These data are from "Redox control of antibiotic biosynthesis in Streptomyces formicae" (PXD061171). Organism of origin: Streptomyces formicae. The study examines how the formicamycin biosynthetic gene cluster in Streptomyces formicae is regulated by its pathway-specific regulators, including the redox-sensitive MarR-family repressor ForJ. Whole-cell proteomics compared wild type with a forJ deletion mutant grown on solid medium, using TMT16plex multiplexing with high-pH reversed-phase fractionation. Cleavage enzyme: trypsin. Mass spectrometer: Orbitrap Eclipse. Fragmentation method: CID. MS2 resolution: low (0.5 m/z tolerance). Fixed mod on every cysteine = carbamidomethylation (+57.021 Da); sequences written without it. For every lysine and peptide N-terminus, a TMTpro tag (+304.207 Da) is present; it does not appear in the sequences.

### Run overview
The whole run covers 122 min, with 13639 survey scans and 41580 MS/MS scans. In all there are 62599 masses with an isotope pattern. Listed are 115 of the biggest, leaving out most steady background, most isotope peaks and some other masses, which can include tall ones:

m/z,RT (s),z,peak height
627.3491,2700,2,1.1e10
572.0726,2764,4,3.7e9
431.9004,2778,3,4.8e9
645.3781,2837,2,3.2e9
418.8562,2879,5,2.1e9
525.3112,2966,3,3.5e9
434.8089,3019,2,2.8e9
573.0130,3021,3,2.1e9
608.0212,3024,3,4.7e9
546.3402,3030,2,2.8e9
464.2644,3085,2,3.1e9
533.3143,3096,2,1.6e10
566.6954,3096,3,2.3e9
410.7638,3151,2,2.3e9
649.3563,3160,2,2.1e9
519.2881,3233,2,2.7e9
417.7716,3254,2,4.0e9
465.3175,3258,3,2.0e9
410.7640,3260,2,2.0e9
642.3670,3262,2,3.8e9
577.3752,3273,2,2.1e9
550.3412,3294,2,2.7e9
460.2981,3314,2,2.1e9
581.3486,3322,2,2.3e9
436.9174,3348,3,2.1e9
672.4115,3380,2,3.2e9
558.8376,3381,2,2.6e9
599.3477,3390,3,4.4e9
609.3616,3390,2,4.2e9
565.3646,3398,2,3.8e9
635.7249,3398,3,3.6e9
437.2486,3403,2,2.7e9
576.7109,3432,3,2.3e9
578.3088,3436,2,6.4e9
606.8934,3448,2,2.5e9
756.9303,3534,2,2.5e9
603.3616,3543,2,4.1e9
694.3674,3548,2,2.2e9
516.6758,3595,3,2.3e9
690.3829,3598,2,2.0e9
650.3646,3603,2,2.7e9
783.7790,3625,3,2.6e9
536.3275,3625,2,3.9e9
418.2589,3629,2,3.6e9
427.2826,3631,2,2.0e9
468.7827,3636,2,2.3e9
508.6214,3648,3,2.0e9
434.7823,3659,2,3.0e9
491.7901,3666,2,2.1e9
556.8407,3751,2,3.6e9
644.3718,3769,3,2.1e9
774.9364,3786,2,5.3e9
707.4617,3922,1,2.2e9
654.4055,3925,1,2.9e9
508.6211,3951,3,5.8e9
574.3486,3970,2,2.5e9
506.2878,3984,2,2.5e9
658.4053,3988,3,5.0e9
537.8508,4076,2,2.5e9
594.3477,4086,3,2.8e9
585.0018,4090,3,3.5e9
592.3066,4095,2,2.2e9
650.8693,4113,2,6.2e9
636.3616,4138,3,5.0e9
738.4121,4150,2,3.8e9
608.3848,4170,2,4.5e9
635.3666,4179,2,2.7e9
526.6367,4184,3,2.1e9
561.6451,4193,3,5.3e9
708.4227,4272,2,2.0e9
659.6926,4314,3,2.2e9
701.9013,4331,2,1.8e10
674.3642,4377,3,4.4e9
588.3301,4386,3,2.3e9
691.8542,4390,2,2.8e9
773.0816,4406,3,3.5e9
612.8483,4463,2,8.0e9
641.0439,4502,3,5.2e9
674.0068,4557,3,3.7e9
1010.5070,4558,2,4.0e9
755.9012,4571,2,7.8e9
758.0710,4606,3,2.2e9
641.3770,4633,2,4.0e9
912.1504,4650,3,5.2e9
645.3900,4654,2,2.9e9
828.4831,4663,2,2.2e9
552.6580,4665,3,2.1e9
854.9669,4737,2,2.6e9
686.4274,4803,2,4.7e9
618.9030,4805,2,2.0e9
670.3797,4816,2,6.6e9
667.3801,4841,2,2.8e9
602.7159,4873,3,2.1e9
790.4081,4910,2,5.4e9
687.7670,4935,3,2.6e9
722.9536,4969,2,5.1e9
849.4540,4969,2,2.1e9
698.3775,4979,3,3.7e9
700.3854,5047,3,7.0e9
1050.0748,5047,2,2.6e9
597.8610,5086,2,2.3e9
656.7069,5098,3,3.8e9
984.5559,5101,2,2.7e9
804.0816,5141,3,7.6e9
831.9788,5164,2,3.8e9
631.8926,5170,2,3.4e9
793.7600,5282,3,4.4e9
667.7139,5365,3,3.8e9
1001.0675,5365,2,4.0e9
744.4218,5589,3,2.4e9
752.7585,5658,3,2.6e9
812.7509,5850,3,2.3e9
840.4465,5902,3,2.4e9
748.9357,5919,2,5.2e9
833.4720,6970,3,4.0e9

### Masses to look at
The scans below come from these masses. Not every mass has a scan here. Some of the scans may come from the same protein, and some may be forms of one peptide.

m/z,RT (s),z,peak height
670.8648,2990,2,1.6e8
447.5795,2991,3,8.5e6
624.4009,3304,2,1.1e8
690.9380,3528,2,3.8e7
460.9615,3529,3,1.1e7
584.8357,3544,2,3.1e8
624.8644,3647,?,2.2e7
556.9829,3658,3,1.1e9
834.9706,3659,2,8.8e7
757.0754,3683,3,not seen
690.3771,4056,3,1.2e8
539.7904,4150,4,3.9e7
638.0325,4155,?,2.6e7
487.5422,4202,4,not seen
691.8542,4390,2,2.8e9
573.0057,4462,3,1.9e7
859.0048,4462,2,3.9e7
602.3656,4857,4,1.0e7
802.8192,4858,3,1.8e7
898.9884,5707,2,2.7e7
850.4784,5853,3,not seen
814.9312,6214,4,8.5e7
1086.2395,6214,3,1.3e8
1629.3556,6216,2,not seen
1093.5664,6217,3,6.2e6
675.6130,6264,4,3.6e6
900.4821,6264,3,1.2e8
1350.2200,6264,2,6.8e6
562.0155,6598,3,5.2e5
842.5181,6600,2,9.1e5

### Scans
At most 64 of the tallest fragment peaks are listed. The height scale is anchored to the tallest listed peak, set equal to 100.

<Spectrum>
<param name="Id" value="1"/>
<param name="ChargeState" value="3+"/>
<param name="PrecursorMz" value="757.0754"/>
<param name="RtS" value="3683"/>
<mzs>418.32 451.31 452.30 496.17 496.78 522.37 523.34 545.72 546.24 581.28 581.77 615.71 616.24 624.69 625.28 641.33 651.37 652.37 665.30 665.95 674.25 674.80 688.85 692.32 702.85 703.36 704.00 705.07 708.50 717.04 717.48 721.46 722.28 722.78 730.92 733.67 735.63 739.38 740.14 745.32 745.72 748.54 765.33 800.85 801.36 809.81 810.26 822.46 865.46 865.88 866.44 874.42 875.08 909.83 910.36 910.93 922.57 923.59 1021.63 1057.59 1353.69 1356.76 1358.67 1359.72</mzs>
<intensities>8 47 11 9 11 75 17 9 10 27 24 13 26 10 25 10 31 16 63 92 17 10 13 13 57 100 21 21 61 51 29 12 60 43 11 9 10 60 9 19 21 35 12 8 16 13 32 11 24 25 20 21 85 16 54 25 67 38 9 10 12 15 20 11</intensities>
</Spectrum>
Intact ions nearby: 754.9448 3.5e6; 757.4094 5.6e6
Interpretation: YCHPEVASVGITEAK - very high
From: Dihydrolipoyl dehydrogenase (KY5_2165, A0A291Q6R6)
Annotation:
451.31: y1 +K
522.37: y2 +A
651.37: y3 +E
922.57: y6 +GIT
1021.63: y7 +V
765.33: b3 +YCH
496.17: b5^2 +PE
581.28: b7^2 +VA
625.28: b8^2 +S
674.25: b9^2 +V
702.85: b10^2 +G
810.26: b12^2 +IT
874.42: b13^2 +E
910.36: b14^2 +A
665.30: b9-18^2
865.46: y5 or b13-18^2
452.30: y1 isotope
523.34: y2 isotope
652.37: y3 isotope
923.59: y6 isotope

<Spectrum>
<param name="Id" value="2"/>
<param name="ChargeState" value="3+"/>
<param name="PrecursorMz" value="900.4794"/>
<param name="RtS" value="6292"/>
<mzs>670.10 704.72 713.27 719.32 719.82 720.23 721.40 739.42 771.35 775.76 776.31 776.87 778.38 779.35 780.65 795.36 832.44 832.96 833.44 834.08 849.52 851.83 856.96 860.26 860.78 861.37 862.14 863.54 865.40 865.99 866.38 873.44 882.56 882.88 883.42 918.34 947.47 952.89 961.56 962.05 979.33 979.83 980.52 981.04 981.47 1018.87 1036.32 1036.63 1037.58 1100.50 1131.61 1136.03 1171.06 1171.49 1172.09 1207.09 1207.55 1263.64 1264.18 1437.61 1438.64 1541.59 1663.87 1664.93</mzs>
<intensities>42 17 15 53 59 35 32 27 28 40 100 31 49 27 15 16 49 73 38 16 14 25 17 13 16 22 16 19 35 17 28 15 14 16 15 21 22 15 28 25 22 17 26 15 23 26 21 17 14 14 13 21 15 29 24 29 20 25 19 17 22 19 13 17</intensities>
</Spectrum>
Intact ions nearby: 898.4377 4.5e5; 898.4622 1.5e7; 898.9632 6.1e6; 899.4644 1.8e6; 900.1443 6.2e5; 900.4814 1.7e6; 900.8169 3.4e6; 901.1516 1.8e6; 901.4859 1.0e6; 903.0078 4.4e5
Interpretation: ANDASTVFDLVILGGGSGGYAAALR - high
From: Dihydrolipoyl dehydrogenase (KY5_2165, A0A291Q6R6)
Annotation:
778.38: y8
865.40: y9 +S
979.33: y11 +GG
1036.32: y12 +G
795.36: y17^2
670.10: b10^2
1437.61: b11 +V
719.32: b11^2
776.31: b12^2 +I
1663.87: b13 +L
832.96: b13^2
1018.87: b19^2
1100.50: b20^2 +Y
1136.03: b21^2 +A
1171.06: b22^2 +A
1207.09: b23^2 +A
1207.55: b9-18
918.34: y19^2 or b16^2
961.56: b17^2 or y11-18
779.35: y8 isotope
1664.93: b13 isotope

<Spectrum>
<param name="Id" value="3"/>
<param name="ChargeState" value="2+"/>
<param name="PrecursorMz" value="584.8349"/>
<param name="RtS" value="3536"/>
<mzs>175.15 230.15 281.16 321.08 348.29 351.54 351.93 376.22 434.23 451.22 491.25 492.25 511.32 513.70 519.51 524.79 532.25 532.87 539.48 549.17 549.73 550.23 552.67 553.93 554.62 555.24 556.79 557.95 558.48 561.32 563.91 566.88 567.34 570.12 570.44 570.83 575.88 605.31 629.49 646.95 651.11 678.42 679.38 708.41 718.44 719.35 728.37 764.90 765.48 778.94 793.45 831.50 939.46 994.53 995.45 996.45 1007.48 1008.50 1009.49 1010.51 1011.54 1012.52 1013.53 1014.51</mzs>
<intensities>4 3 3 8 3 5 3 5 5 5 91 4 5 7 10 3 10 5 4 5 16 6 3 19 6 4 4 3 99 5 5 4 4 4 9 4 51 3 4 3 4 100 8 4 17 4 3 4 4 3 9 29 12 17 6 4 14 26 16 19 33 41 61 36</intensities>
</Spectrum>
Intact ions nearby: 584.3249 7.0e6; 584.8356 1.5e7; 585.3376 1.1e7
Interpretation: ADGGLLYR - moderate
From: Putative secreted protein (KY5_7005c, A0A291QKN4), if the peptide is right
Annotation:
175.15: y1 +R
451.22: y3 +LY
678.42: y6 +GGL
793.45: y7 +D
376.22: b1 +A
491.25: b2 +D
605.31: b4 +GG
718.44: b5 +L
831.50: b6 +L
994.53: b7 +Y
321.08: y2-17
434.23: y3-17
348.29: a1
575.88: prec-18^2
492.25: b2 isotope
679.38: y6 isotope
719.35: b5 isotope
995.45: b7 isotope

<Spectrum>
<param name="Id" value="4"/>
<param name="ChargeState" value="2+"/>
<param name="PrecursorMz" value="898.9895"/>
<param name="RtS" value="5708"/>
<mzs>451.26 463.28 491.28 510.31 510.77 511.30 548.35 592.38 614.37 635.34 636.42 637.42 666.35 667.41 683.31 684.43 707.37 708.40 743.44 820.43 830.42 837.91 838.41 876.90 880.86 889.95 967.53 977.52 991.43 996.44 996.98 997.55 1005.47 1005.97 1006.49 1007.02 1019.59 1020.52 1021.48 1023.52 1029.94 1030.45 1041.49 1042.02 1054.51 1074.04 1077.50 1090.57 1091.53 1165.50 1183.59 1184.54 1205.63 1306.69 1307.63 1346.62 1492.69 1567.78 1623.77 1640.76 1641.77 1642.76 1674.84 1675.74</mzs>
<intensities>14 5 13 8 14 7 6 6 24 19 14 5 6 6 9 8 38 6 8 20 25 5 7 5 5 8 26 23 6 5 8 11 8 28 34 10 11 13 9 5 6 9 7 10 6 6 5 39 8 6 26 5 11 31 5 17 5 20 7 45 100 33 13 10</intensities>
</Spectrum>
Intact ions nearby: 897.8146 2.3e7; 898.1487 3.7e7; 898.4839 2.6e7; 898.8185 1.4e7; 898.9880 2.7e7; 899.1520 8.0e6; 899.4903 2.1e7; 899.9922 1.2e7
Interpretation: WTDLFSEYK - very high
From: PKS cyclase/dehydratase (KY5_6666c, A0A291QJP1)
Annotation:
451.26: y1 +K
614.37: y2 +Y
743.44: y3 +E
830.42: y4 +S
977.52: y5 +F
1090.57: y6 +L
1205.63: y7 +D
1306.69: y8 +T
491.28: b1 +W
592.38: b2 +T
707.37: b3 +D
820.43: b4 +L
967.53: b5 +F
1054.51: b6 +S
1183.59: b7 +E
1346.62: b8 +Y
1165.50: b7-18
463.28: a1
889.95: prec-18^2
708.40: b3 isotope
1091.53: y6 isotope
1184.54: b7 isotope
1307.63: y8 isotope

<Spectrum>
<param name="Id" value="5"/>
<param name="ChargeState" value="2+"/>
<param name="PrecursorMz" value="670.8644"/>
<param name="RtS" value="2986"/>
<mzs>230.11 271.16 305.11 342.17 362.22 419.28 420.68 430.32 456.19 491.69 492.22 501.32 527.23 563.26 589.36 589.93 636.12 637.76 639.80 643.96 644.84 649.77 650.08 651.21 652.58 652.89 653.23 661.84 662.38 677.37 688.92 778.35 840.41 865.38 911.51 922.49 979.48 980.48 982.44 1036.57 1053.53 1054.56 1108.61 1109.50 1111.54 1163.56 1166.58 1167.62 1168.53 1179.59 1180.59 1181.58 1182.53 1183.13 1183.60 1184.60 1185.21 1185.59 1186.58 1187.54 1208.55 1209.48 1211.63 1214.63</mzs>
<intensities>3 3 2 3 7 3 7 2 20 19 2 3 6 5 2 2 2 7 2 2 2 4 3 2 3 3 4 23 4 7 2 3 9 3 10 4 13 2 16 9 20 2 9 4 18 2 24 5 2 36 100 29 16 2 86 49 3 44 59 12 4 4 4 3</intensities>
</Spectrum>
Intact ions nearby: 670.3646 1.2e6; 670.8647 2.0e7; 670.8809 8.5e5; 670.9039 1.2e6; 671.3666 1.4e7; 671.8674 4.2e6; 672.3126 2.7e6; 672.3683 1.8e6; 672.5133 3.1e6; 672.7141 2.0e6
Compared with scan 2, the neutral mass is about 1358.70 Da lighter. Recurring here: that scan's y8, y9 and y11.
Interpretation: GGGSGGYAAALR - very high
From: Dihydrolipoyl dehydrogenase (KY5_2165, A0A291Q6R6)
Annotation:
430.32: y4
501.32: y5 +A
778.35: y8 +GGY
865.38: y9 +S
922.49: y10 +G
979.48: y11 +G
362.22: b1 +G
419.28: b2 +G
563.26: b4 +GS
677.37: b6 +GG
840.41: b7 +Y
911.51: b8 +A
982.44: b9 +A
1053.53: b10 +A
1166.58: b11 +L
271.16: y2-17
342.17: y3-17
661.84: prec-18^2
980.48: y11 isotope
1054.56: b10 isotope
1167.62: b11 isotope

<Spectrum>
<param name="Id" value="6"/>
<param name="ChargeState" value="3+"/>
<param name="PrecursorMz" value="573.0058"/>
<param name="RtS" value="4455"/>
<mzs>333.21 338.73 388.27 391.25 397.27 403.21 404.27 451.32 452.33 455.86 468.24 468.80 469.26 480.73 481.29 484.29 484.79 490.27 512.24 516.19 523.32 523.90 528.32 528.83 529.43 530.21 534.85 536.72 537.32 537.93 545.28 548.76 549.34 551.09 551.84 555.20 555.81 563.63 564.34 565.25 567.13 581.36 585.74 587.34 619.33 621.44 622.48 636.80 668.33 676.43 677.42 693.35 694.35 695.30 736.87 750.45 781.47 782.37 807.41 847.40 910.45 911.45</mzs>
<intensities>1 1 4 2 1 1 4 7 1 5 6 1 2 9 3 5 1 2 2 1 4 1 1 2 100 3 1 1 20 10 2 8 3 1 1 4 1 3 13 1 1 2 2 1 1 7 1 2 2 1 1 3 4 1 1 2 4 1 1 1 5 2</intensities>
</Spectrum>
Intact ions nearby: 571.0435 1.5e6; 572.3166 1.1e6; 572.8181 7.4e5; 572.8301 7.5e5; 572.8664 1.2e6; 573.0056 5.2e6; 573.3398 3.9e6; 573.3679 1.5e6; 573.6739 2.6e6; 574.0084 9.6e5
Interpretation: VTYIEGEGKL - high
From: Dihydrolipoyl dehydrogenase (KY5_2165, A0A291Q6R6)
Annotation:
564.34: y2 +KL
621.44: y3 +G
781.47: b4
910.45: b5 +E
455.86: b5^2
484.29: b6^2 +G
548.76: b7^2 +E
529.43: b9^3 +GK
565.25: y2 isotope
622.48: y3 isotope
782.37: b4 isotope
911.45: b5 isotope

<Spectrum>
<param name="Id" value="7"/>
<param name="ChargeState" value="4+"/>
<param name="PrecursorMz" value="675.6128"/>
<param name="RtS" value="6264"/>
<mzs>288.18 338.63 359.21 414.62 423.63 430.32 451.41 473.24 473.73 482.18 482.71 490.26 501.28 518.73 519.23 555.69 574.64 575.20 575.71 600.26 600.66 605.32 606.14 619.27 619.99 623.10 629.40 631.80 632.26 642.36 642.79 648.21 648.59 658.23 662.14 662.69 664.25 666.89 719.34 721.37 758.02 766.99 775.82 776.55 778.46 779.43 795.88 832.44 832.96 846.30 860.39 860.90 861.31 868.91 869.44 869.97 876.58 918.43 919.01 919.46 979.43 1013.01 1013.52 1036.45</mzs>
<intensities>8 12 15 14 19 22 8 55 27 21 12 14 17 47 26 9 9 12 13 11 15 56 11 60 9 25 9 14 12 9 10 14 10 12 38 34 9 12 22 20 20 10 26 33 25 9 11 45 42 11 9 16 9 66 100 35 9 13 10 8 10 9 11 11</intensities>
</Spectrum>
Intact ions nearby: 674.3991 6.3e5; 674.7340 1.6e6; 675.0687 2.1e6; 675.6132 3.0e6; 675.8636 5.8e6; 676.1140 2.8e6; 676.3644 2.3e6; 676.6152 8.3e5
Same neutral mass as scan 2, at another charge and at about the same time. Recurring here: that scan's y8, y11 and y12.
Interpretation: ANDASTVFDLVILGGGSGGYAAALR - very high
From: Dihydrolipoyl dehydrogenase (KY5_2165, A0A291Q6R6)
Annotation:
288.18: y2 +LR
359.21: y3 +A
430.32: y4 +A
501.28: y5 +A
664.25: y6 +Y
721.37: y7 +G
778.46: y8 +G
979.43: y11 +GGS
1036.45: y12 +G
518.73: y12^2
631.80: y14^2 +IL
869.44: y18^2
1013.01: y21^2 +STV
490.26: b2 +AN
605.32: b3 +D
832.44: b13^2
473.24: b2-17
918.43: y19^2 or b16^2
606.14: b3 isotope
779.43: y8 isotope

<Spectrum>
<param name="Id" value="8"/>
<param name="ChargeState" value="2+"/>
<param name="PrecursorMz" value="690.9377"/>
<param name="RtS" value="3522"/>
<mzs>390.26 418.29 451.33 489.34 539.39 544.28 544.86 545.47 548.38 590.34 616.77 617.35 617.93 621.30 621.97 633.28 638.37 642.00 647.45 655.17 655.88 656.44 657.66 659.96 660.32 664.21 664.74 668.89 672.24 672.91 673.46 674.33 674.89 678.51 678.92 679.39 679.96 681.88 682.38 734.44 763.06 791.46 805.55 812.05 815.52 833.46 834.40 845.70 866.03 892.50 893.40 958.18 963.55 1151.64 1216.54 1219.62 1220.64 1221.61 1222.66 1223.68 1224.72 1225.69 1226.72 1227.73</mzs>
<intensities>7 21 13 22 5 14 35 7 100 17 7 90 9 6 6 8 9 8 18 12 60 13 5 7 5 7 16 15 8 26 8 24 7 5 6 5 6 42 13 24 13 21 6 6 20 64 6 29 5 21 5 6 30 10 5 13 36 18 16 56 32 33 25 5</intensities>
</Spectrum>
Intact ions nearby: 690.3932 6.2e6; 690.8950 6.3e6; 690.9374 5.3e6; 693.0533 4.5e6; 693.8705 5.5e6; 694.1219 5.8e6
Interpretation: LATGSVPK - very high
From: Dihydrolipoyl dehydrogenase (KY5_2165, A0A291Q6R6)
Annotation:
451.33: y1 +K
548.38: y2 +P
647.45: y3 +V
791.46: y5 +GS
892.50: y6 +T
963.55: y7 +A
418.29: b1 +L
489.34: b2 +A
590.34: b3 +T
833.46: b6 +GSV
815.52: b6-18
390.26: a1
805.55: a6
734.44: y4 or b5
681.88: prec-18^2
834.40: b6 isotope
893.40: y6 isotope

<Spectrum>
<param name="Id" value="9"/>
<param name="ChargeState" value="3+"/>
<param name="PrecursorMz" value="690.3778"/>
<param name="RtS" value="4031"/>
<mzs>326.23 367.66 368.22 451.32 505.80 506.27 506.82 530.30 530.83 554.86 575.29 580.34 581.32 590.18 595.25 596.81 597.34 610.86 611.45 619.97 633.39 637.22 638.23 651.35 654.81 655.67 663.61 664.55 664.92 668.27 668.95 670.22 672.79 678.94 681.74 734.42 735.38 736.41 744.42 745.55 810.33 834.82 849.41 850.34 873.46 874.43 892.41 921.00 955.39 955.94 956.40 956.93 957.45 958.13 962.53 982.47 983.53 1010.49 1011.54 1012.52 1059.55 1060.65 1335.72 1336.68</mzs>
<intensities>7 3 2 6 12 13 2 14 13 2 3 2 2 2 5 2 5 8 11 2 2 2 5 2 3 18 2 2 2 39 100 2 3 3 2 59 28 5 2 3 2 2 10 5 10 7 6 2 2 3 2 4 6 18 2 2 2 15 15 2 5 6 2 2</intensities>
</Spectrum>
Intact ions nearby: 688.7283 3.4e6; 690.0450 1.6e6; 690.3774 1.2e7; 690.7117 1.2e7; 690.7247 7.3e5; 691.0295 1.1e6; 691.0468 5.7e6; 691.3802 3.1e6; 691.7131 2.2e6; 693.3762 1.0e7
Interpretation: YLYEHPLDPGEK - very high
From: Putative secreted protein (KY5_7005c, A0A291QKN4)
Annotation:
451.32: y1 +K
580.34: y2 +E
734.42: y4 +PG
367.66: y4^2
849.41: y5 +D
962.53: y6 +L
1059.55: y7 +P
530.30: y7^2
744.42: b3 +YLY
873.46: b4 +E
1010.49: b5 +H
506.27: b5^2
610.86: b7^2 +PL
1335.72: b8 +D
668.27: b8^2
735.38: y4 isotope
850.34: y5 isotope
1336.68: b8 isotope

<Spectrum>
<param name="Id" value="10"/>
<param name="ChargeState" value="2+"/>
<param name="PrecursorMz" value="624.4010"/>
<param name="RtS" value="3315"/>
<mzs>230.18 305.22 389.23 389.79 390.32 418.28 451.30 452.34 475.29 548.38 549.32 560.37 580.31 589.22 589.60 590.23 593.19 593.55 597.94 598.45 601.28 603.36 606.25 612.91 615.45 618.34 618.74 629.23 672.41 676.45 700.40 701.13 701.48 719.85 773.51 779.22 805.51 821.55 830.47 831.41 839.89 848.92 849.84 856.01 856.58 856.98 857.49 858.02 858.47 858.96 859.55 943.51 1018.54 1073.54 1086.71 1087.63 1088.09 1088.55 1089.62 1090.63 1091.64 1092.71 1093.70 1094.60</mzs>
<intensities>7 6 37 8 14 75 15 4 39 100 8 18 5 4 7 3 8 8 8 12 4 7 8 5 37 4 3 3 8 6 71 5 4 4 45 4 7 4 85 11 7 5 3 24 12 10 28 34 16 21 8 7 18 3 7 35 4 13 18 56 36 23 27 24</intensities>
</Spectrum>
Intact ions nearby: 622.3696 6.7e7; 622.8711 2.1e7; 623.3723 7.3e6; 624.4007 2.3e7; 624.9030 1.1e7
Interpretation: LGPGAPK - very high
From: 2-C-methyl-D-erythritol 4-phosphate cytidylyltransferase (ispD, A0ABY3WTG7)
Annotation:
451.30: y1 +K
548.38: y2 +P
676.45: y4 +GA
773.51: y5 +P
830.47: y6 +G
418.28: b1 +L
475.29: b2 +G
700.40: b5 +PGA
672.41: a5
615.45: prec-18^2
452.34: y1 isotope
549.32: y2 isotope
831.41: y6 isotope

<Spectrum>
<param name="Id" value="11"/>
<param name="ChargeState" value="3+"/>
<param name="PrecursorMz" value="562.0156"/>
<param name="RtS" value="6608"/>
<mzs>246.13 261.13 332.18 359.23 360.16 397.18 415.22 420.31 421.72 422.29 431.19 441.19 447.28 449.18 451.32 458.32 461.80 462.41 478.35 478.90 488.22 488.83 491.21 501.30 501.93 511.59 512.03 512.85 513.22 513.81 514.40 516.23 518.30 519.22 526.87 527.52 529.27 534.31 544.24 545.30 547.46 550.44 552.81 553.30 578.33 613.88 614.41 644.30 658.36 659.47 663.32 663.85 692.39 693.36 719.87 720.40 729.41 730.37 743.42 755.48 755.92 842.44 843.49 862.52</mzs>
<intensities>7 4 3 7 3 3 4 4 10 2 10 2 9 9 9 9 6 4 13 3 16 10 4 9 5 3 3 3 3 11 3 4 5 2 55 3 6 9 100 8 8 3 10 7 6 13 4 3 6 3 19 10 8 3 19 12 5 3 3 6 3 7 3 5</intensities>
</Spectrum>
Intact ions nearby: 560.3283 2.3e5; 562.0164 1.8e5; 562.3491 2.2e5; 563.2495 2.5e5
Interpretation: PLDLVLAEAVLAR - high
From: 2-C-methyl-D-erythritol 4-phosphate cytidylyltransferase (ispD, A0ABY3WTG7)
Annotation:
246.13: y2 +AR
359.23: y3 +L
458.32: y4 +V
529.27: y5 +A
658.36: y6 +E
729.41: y7 +A
421.72: y8^2 +L
743.42: b4
478.35: b6^2 +VL
513.81: b7^2 +A
613.88: b9^2 +EA
663.32: b10^2 +V
719.87: b11^2 +L
659.47: y6 isotope
730.37: y7 isotope

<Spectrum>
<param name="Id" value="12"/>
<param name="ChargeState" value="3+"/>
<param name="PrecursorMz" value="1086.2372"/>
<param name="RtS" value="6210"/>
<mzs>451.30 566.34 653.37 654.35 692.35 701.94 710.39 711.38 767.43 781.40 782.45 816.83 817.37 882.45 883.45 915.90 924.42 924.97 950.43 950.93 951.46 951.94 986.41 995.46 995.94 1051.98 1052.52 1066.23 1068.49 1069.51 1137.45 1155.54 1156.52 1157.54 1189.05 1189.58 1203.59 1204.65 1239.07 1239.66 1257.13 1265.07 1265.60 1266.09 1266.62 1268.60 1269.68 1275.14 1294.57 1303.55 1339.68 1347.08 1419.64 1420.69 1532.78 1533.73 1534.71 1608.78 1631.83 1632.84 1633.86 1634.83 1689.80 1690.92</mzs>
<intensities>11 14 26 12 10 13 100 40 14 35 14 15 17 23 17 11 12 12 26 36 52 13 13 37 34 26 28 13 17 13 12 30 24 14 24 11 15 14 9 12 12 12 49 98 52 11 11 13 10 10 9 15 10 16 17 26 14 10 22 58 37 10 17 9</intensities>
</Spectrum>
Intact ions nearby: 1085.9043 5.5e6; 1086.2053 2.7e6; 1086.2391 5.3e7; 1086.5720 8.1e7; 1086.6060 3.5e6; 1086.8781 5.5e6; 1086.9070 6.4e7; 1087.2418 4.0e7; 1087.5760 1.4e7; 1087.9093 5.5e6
Interpretation: QADITQEISEIVGGTAALSDATAGSDK - very high
From: ATP synthase gamma chain (atpG, A0A291QG19)
Annotation:
451.30: y1 +K
566.34: y2 +D
653.37: y3 +S
710.39: y4 +G
781.40: y5 +A
882.45: y6 +T
1068.49: y8 +DA
1155.54: y9 +S
1268.60: y10 +L
1339.68: y11 +A
1203.59: b8
1419.64: b10 +SE
1532.78: b11 +I
1631.83: b12 +V
924.42: b15^2 +GGT
995.46: b17^2 +AA
1239.07: b22^2
692.35: y4-18
1608.78: y15-17
950.43: b16-18^2
1265.07: b23-18^2
654.35: y3 isotope
711.38: y4 isotope
782.45: y5 isotope
1069.51: y8 isotope
1156.52: y9 isotope
1204.65: b8 isotope

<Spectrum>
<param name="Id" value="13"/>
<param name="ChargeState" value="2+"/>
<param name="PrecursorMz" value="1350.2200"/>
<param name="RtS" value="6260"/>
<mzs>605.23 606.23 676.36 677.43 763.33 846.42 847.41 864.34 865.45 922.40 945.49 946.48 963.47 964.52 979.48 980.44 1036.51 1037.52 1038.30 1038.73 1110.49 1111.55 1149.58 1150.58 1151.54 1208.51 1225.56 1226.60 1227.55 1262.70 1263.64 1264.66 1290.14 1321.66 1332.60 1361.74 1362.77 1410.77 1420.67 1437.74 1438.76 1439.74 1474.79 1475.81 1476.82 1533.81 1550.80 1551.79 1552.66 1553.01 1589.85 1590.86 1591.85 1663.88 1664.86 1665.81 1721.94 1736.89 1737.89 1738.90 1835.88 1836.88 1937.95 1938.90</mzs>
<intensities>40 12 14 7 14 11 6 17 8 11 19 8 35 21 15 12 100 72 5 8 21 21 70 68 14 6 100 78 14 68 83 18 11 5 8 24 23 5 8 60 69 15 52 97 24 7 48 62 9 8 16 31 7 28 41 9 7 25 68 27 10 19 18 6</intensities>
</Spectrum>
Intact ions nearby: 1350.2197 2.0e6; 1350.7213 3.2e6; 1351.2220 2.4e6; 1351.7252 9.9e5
Same neutral mass as scan 7, in a different charge state and at about the same time. Shared peaks include that scan's b3, y11 and y12.
Interpretation: ANDASTVFDLVILGGGSGGYAAALR - very high
From: Dihydrolipoyl dehydrogenase (KY5_2165, A0A291Q6R6)
Annotation:
865.45: y9
922.40: y10 +G
979.48: y11 +G
1036.51: y12 +G
1149.58: y13 +L
1262.70: y14 +I
1361.74: y15 +V
1474.79: y16 +L
1589.85: y17 +D
1736.89: y18 +F
1835.88: y19 +V
605.23: b3 +AND
676.36: b4 +A
763.33: b5 +S
864.34: b6 +T
963.47: b7 +V
1110.49: b8 +F
1225.56: b9 +D
1437.74: b11 +LV
1550.80: b12 +I
1663.88: b13 +L
846.42: b6-18
945.49: b7-18
1208.51: b9-17
1321.66: b10-17
1420.67: b11-17
1533.81: b12-17
606.23: b3 isotope
677.43: b4 isotope
964.52: b7 isotope
980.44: y11 isotope
1037.52: y12 isotope
1226.60: b9 isotope
1362.77: y15 isotope

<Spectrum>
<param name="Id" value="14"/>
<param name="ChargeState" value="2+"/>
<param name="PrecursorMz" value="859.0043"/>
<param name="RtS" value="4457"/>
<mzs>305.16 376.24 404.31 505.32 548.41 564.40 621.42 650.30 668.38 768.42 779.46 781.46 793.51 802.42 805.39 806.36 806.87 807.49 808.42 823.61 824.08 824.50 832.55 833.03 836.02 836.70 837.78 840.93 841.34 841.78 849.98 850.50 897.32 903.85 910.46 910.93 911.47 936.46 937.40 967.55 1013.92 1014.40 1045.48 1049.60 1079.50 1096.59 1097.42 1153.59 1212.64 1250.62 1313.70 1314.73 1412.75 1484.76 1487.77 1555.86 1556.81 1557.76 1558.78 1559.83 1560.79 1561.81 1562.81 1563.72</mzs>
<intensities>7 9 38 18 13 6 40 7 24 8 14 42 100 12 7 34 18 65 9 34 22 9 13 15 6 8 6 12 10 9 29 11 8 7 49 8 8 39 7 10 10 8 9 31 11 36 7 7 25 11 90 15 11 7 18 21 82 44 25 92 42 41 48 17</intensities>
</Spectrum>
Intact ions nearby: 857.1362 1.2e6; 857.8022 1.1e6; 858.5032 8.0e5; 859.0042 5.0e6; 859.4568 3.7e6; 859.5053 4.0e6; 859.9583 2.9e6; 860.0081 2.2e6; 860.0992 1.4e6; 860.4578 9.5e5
Same neutral mass as scan 6, in a different charge state and at about the same time. Shared peaks include scan 6's b4, b5, y2 and y3.
Interpretation: VTYIEGEGKL - very high
From: Dihydrolipoyl dehydrogenase (KY5_2165, A0A291Q6R6)
Annotation:
564.40: y2 +KL
621.42: y3 +G
807.49: y5 +GE
936.46: y6 +E
1049.60: y7 +I
1212.64: y8 +Y
1313.70: y9 +T
404.31: b1 +V
505.32: b2 +T
668.38: b3 +Y
781.46: b4 +I
910.46: b5 +E
967.55: b6 +G
1096.59: b7 +E
1153.59: b8 +G
793.51: b9^2 +K
650.30: b3-18
376.24: a1
849.98: prec-18^2
808.42: y5 isotope
937.40: y6 isotope
1097.42: b7 isotope
1314.73: y9 isotope

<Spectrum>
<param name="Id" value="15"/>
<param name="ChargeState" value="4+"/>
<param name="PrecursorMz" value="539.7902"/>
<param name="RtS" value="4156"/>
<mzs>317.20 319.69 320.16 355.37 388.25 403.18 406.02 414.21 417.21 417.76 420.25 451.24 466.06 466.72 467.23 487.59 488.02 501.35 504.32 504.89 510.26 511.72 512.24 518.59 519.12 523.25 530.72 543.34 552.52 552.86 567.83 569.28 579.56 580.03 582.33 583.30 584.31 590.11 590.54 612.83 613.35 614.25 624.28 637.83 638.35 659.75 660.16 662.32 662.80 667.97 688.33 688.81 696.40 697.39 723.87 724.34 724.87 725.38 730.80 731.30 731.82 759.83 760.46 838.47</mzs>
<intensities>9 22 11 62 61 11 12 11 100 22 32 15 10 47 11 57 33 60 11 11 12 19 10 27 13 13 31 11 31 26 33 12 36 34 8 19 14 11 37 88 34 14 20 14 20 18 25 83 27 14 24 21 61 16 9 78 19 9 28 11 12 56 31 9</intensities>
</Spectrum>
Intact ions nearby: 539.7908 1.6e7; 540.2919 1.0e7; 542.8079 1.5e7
Interpretation: DYIHVSDLAEAHLAAAR - very high
From: UDP-glucose 4-epimerase (KY5_7125c, A0A291QL03)
Annotation:
317.20: y3 +AAR
388.25: y4 +A
501.35: y5 +L
638.35: y6 +H
838.47: y8 +EA
511.72: y10^2 +LA
569.28: y11^2 +D
612.83: y12^2 +S
662.32: y13^2 +V
730.80: y14^2 +H
580.03: y16^3 +YI
583.30: b2 +DY
696.40: b3 +I
417.21: b4^2 +H
567.83: b7^2 +VSD
624.28: b8^2 +L
660.16: b9^2 +A
724.34: b10^2 +E
759.83: b11^2 +A
590.54: b13^3 +HL
697.39: b3 isotope

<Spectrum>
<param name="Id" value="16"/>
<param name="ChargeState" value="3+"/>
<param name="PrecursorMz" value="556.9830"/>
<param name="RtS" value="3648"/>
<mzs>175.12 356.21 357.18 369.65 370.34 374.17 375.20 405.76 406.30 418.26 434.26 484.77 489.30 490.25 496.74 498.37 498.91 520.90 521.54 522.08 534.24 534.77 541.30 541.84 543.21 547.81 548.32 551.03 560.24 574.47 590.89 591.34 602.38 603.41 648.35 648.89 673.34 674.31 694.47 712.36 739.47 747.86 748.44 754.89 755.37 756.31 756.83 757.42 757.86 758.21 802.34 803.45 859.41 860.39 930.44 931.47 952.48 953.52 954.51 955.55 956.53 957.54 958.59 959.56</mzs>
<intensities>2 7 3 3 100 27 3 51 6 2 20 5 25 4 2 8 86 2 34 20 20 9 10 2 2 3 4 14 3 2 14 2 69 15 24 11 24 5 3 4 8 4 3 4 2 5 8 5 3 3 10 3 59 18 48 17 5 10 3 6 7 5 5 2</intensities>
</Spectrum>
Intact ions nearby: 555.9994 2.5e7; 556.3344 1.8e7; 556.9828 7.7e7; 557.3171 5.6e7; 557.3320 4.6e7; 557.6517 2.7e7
Interpretation: ALLHAGEIADQAR - very high
From: Dihydrolipoyl dehydrogenase (KY5_2165, A0A291Q6R6)
Annotation:
175.12: y1 +R
374.17: y3 +QA
560.24: y5 +AD
673.34: y6 +I
802.34: y7 +E
859.41: y8 +G
930.44: y9 +A
534.24: y10^2 +H
602.38: b3 +ALL
739.47: b4 +H
370.34: b4^2
405.76: b5^2 +A
434.26: b6^2 +G
498.91: b7^2 +E
648.35: b10^2 +IAD
712.36: b11^2 +Q
747.86: b12^2 +A
356.21: y3-18
543.21: y5-17
574.47: a3
489.30: b2 or y4
590.89: y11^2 or b9^2
551.03: prec-18^3
375.20: y3 isotope
603.41: b3 isotope
674.31: y6 isotope
803.45: y7 isotope
860.39: y8 isotope
931.47: y9 isotope

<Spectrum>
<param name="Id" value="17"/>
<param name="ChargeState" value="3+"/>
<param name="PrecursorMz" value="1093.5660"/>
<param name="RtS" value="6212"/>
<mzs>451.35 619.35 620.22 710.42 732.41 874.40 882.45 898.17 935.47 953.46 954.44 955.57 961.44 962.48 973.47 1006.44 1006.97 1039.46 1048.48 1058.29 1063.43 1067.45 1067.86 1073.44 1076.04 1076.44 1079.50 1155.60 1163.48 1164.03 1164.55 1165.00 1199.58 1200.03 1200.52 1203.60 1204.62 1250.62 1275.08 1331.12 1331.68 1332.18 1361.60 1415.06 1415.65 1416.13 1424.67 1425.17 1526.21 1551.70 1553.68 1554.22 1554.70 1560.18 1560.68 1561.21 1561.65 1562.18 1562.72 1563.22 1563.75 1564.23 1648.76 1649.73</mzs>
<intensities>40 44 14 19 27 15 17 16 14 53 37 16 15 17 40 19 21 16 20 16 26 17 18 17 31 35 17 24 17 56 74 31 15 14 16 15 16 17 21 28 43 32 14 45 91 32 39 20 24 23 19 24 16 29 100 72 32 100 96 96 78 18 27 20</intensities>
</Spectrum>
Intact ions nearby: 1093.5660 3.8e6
Interpretation: QADITQEISEIVGGTAALSDATAGSDK, carrying a sodium ion in place of a proton (+21.982 Da) at an undetermined site - low
From: ATP synthase gamma chain (atpG, A0A291QG19), if the peptide is right
Annotation:
451.35: y1 +K
710.42: y4 +GSD
882.45: y6 +TA
953.46: y7 +A
1361.60: y11
874.40: y16^2
1331.12: y24^2
619.35: b3 +QAD
732.41: b4 +I
961.44: b6 +TQ
1203.60: b8 +EI
1164.03: b20^2
1199.58: b21^2 +A
1415.06: b26^2
935.47: y7-18
1073.44: y8-17 or b7-17
620.22: b3 isotope
954.44: y7 isotope

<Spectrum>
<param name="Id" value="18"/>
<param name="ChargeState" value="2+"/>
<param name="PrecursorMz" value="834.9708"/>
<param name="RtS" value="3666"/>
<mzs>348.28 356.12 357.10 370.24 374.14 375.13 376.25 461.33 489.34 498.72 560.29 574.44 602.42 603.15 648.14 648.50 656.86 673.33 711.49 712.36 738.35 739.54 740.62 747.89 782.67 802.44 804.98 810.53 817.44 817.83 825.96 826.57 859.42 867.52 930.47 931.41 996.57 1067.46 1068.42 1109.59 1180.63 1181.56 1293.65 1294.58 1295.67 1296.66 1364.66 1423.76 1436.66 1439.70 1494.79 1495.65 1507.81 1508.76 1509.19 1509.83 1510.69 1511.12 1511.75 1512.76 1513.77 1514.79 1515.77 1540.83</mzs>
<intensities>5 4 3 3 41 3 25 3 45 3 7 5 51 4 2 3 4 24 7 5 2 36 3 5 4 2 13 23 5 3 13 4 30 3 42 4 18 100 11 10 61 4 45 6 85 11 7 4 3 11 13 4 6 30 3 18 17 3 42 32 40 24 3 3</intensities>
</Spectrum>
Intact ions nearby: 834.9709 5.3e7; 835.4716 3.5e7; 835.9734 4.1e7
The same neutral mass as scan 16, in a different charge state and at about the same time. Recurring here: scan 16's b4, b12^2, y3, y5, y6, y7, y8 and y9.
Interpretation: ALLHAGEIADQAR - very high
From: Dihydrolipoyl dehydrogenase (KY5_2165, A0A291Q6R6)
Annotation:
374.14: y3 +QAR
560.29: y5 +AD
673.33: y6 +I
802.44: y7 +E
859.42: y8 +G
930.47: y9 +A
1067.46: y10 +H
1180.63: y11 +L
1293.65: y12 +L
376.25: b1 +A
602.42: b3 +LL
739.54: b4 +H
810.53: b5 +A
867.52: b6 +G
996.57: b7 +E
1109.59: b8 +I
1295.67: b10 +AD
1423.76: b11 +Q
1494.79: b12 +A
747.89: b12^2
356.12: y3-18
348.28: a1
461.33: a2
574.44: a3
711.49: a4
489.34: b2 or y4
825.96: prec-18^2
375.13: y3 isotope
740.62: b4 isotope
931.41: y9 isotope
1068.42: y10 isotope
1181.56: y11 isotope
1294.58: y12 isotope
1296.66: b10 isotope
1495.65: b12 isotope

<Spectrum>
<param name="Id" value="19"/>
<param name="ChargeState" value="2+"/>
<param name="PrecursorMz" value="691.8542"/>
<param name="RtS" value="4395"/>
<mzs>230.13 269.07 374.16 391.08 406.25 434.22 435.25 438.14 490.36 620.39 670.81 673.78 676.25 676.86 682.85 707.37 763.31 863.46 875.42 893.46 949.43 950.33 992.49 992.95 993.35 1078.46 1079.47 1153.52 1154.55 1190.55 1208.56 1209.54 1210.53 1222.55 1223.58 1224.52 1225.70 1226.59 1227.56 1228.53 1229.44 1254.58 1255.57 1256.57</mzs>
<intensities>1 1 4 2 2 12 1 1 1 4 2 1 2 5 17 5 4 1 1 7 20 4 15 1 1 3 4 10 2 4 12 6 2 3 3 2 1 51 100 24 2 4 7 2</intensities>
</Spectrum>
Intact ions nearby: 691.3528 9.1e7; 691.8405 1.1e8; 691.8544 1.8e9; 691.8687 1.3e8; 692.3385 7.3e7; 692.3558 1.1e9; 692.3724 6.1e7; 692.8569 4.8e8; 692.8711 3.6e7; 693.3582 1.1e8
Interpretation: EWSWVSER - very high
From: PKS cyclase/dehydratase (KY5_6666c, A0A291QJP1)
Annotation:
391.08: y3 +SER
676.25: y5 +WV
763.31: y6 +S
949.43: y7 +W
434.22: b1 +E
620.39: b2 +W
707.37: b3 +S
893.46: b4 +W
992.49: b5 +V
1079.47: b6 +S
1208.56: b7 +E
374.16: y3-17
875.42: b4-18
1190.55: b7-18
406.25: a1
682.85: prec-18^2
435.25: b1 isotope
950.33: y7 isotope
1209.54: b7 isotope

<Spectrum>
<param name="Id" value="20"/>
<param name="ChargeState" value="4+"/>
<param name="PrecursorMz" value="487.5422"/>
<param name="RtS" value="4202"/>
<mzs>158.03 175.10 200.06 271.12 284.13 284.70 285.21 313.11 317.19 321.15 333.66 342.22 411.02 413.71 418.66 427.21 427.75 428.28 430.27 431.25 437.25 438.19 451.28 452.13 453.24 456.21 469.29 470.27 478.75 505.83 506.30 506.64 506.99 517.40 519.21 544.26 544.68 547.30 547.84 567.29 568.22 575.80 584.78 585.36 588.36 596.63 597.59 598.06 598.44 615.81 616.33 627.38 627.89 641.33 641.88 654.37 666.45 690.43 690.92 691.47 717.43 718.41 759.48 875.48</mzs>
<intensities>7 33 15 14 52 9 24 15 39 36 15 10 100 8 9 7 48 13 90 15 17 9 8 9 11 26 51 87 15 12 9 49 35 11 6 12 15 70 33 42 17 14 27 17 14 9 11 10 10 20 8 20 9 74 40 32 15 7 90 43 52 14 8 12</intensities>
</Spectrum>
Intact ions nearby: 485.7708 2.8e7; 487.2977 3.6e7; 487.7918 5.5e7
Interpretation: VLAEHGVTGIVHLAAR - very high
From: UDP-glucose 4-epimerase (KY5_7125c, A0A291QL03)
Annotation:
175.10: y1 +R
317.19: y3 +AA
430.27: y4 +L
567.29: y5 +H
284.13: y5^2
666.45: y6 +V
333.66: y6^2
418.66: y8^2 +GI
469.29: y9^2 +T
519.21: y10^2 +V
547.30: y11^2 +G
615.81: y12^2 +H
411.02: y12^3
517.40: b2 +VL
588.36: b3 +A
717.43: b4 +E
427.75: b5^2 +H
456.21: b6^2 +G
505.83: b7^2 +V
584.78: b9^2 +TG
641.33: b10^2 +I
690.92: b11^2 +V
759.48: b12^2 +H
506.64: b12^3
158.03: y1-17
575.80: b9-18^2
431.25: y4 isotope
568.22: y5 isotope
718.41: b4 isotope

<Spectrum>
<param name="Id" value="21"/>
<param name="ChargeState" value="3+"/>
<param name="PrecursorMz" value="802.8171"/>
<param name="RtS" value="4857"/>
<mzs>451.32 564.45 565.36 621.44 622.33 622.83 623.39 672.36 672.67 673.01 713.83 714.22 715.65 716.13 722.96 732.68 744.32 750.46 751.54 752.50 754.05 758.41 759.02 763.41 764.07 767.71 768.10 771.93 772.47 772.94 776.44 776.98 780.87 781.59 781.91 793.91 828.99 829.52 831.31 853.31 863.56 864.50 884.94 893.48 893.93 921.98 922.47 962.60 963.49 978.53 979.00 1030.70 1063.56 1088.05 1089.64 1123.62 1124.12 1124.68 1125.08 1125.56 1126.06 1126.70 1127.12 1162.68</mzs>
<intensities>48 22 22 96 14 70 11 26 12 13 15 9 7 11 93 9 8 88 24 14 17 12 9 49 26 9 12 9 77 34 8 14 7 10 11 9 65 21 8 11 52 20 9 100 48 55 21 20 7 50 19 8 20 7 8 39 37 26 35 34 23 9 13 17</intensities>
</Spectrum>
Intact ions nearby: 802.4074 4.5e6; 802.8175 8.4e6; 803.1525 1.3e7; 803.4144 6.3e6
Interpretation: KSFGTDVTVIEGLK - very high
From: Dihydrolipoyl dehydrogenase (KY5_2165, A0A291Q6R6)
Annotation:
451.32: y1 +K
564.45: y2 +L
621.44: y3 +G
750.46: y4 +E
863.56: y5 +I
962.60: y6 +V
1162.68: y8 +VT
565.36: b5^2
622.83: b6^2 +D
672.36: b7^2 +V
722.96: b8^2 +T
772.47: b9^2 +V
828.99: b10^2 +I
893.48: b11^2 +E
921.98: b12^2 +G
978.53: b13^2 +L
763.41: b9-18^2
622.33: y3 isotope
751.54: y4 isotope
864.50: y5 isotope
963.49: y6 isotope

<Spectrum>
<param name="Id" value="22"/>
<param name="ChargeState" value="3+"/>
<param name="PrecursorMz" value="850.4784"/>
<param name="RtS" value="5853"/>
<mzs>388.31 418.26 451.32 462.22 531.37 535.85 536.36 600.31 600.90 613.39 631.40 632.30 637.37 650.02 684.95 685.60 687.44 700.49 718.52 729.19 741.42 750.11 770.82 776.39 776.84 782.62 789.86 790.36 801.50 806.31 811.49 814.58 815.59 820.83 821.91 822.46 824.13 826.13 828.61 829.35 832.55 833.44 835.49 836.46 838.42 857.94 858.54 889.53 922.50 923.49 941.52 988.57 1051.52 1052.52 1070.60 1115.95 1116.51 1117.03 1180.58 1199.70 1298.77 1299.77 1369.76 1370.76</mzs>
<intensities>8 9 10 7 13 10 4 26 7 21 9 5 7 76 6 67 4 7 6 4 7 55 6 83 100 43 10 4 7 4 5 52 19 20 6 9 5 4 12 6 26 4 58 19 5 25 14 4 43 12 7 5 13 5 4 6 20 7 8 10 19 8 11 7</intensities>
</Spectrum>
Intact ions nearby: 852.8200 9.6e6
Interpretation: LLPLSLEEVAEESPTKGE - very high
From: ATP synthase gamma chain (atpG, A0A291QG19)
Annotation:
637.37: y3 +KGE
835.49: y5 +PT
922.50: y6 +S
1051.52: y7 +E
1180.58: y8 +E
418.26: b1 +L
531.37: b2 +L
828.61: b5 +PLS
941.52: b6 +L
1070.60: b7 +E
535.85: b7^2
1199.70: b8 +E
1298.77: b9 +V
650.02: b9^2
1369.76: b10 +A
685.60: b10^2
750.11: b11^2 +E
814.58: b12^2 +E
857.94: b13^2 +S
600.31: b8^2 or a3
836.46: y5 isotope
923.49: y6 isotope
1052.52: y7 isotope
1299.77: b9 isotope
1370.76: b10 isotope

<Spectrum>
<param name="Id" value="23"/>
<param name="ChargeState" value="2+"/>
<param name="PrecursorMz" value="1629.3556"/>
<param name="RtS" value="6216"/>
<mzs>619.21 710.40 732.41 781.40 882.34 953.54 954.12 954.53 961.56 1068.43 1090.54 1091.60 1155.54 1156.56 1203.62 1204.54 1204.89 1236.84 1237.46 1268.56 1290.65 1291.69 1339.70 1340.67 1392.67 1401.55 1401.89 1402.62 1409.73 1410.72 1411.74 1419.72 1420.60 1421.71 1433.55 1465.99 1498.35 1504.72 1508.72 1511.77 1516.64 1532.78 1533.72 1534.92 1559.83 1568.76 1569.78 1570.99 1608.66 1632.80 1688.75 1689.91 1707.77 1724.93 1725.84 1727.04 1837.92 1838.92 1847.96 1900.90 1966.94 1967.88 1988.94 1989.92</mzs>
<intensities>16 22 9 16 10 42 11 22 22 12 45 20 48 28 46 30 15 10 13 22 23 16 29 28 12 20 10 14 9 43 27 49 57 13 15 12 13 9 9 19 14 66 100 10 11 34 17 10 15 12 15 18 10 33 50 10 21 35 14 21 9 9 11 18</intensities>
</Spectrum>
Interpretation: QADITQEISEIVGGTAALSDATAGSDK picked at isotope +1 - very high
From: ATP synthase gamma chain (atpG, A0A291QG19)
Annotation:
710.40: y4
781.40: y5 +A
882.34: y6 +T
953.54: y7 +A
1068.43: y8 +D
1155.54: y9 +S
1268.56: y10 +L
1339.70: y11 +A
1410.72: y12 +A
1511.77: y13 +T
1568.76: y14 +G
1724.93: y16 +VG
1837.92: y17 +I
1966.94: y18 +E
619.21: b3 +QAD
732.41: b4 +I
961.56: b6 +TQ
1090.54: b7 +E
1203.62: b8 +I
1290.65: b9 +S
1419.72: b10 +E
1532.78: b11 +I
1688.75: b13 +VG
1988.94: b17
1392.67: y12-18
1900.90: b16-17
1504.72: a11
1091.60: b7 isotope
1156.56: y9 isotope
1204.54: b8 isotope
1291.69: b9 isotope
1340.67: y11 isotope
1411.74: y12 isotope
1569.78: y14 isotope
1689.91: b13 isotope
1967.88: y18 isotope

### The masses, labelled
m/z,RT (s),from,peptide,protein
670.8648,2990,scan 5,GGGSGGYAAALR,Dihydrolipoyl dehydrogenase (A0A291Q6R6)
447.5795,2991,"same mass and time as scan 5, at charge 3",GGGSGGYAAALR,Dihydrolipoyl dehydrogenase (A0A291Q6R6)
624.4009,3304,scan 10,LGPGAPK,ispD
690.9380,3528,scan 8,LATGSVPK,Dihydrolipoyl dehydrogenase (A0A291Q6R6)
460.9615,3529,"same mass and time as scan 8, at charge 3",LATGSVPK,Dihydrolipoyl dehydrogenase (A0A291Q6R6)
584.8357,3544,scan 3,ADGGLLYR (uncertain),"Putative secreted protein (A0A291QKN4), if the peptide is right"
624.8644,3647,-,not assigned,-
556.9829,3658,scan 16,ALLHAGEIADQAR,Dihydrolipoyl dehydrogenase (A0A291Q6R6)
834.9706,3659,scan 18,ALLHAGEIADQAR,Dihydrolipoyl dehydrogenase (A0A291Q6R6)
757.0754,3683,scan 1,YCHPEVASVGITEAK,Dihydrolipoyl dehydrogenase (A0A291Q6R6)
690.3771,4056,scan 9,YLYEHPLDPGEK,Putative secreted protein (A0A291QKN4)
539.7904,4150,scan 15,DYIHVSDLAEAHLAAAR,UDP-glucose 4-epimerase (A0A291QL03)
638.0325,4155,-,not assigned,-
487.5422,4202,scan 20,VLAEHGVTGIVHLAAR,UDP-glucose 4-epimerase (A0A291QL03)
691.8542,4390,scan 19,EWSWVSER,PKS cyclase/dehydratase (A0A291QJP1)
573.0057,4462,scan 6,VTYIEGEGKL,Dihydrolipoyl dehydrogenase (A0A291Q6R6)
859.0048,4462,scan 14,VTYIEGEGKL,Dihydrolipoyl dehydrogenase (A0A291Q6R6)
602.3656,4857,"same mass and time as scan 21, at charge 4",KSFGTDVTVIEGLK,Dihydrolipoyl dehydrogenase (A0A291Q6R6)
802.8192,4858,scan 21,KSFGTDVTVIEGLK,Dihydrolipoyl dehydrogenase (A0A291Q6R6)
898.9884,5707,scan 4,WTDLFSEYK,PKS cyclase/dehydratase (A0A291QJP1)
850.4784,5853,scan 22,LLPLSLEEVAEESPTKGE,atpG
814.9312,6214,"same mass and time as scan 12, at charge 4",QADITQEISEIVGGTAALSDATAGSDK,atpG
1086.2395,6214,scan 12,QADITQEISEIVGGTAALSDATAGSDK,atpG
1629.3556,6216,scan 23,QADITQEISEIVGGTAALSDATAGSDK picked at isotope +1,atpG
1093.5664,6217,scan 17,QADITQEISEIVGGTAALSDATAGSDK with a sodium ion in place of a proton (+21.982 Da); the site is not settled (only a guess),"atpG, if the peptide is right"
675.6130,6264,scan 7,ANDASTVFDLVILGGGSGGYAAALR,Dihydrolipoyl dehydrogenase (A0A291Q6R6)
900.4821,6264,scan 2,ANDASTVFDLVILGGGSGGYAAALR,Dihydrolipoyl dehydrogenase (A0A291Q6R6)
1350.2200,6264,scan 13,ANDASTVFDLVILGGGSGGYAAALR,Dihydrolipoyl dehydrogenase (A0A291Q6R6)
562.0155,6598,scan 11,PLDLVLAEAVLAR,ispD
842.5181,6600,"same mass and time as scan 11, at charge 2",PLDLVLAEAVLAR,ispD

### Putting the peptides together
- Scans 1, 2, 5, 6, 7, 8, 13, 14, 16, 18 and 21: 7 peptides of Dihydrolipoyl dehydrogenase (KY5_2165, A0A291Q6R6). These scans cover residues 2-26, 56-68, 111-120, 140-147, 192-205 and 346-360 of its 462 residues.
- Scans 4 and 19: 2 peptides of PKS cyclase/dehydratase (KY5_6666c, A0A291QJP1). These scans cover residues 28-36 and 62-69 of its 153 residues.
- Scans 10 and 11: 2 peptides of 2-C-methyl-D-erythritol 4-phosphate cytidylyltransferase (ispD, A0ABY3WTG7). These scans cover residues 23-29 and 226-238 of its 245 residues.
- Scans 12, 22 and 23: 2 peptides of ATP synthase gamma chain (atpG, A0A291QG19). These scans cover residues 193-210 and 279-305 of its 305 residues. Scan 17 may belong here too.
- Scans 15 and 20: 2 peptides of UDP-glucose 4-epimerase (KY5_7125c, A0A291QL03). These scans cover residues 61-76 and 219-235 of its 327 residues.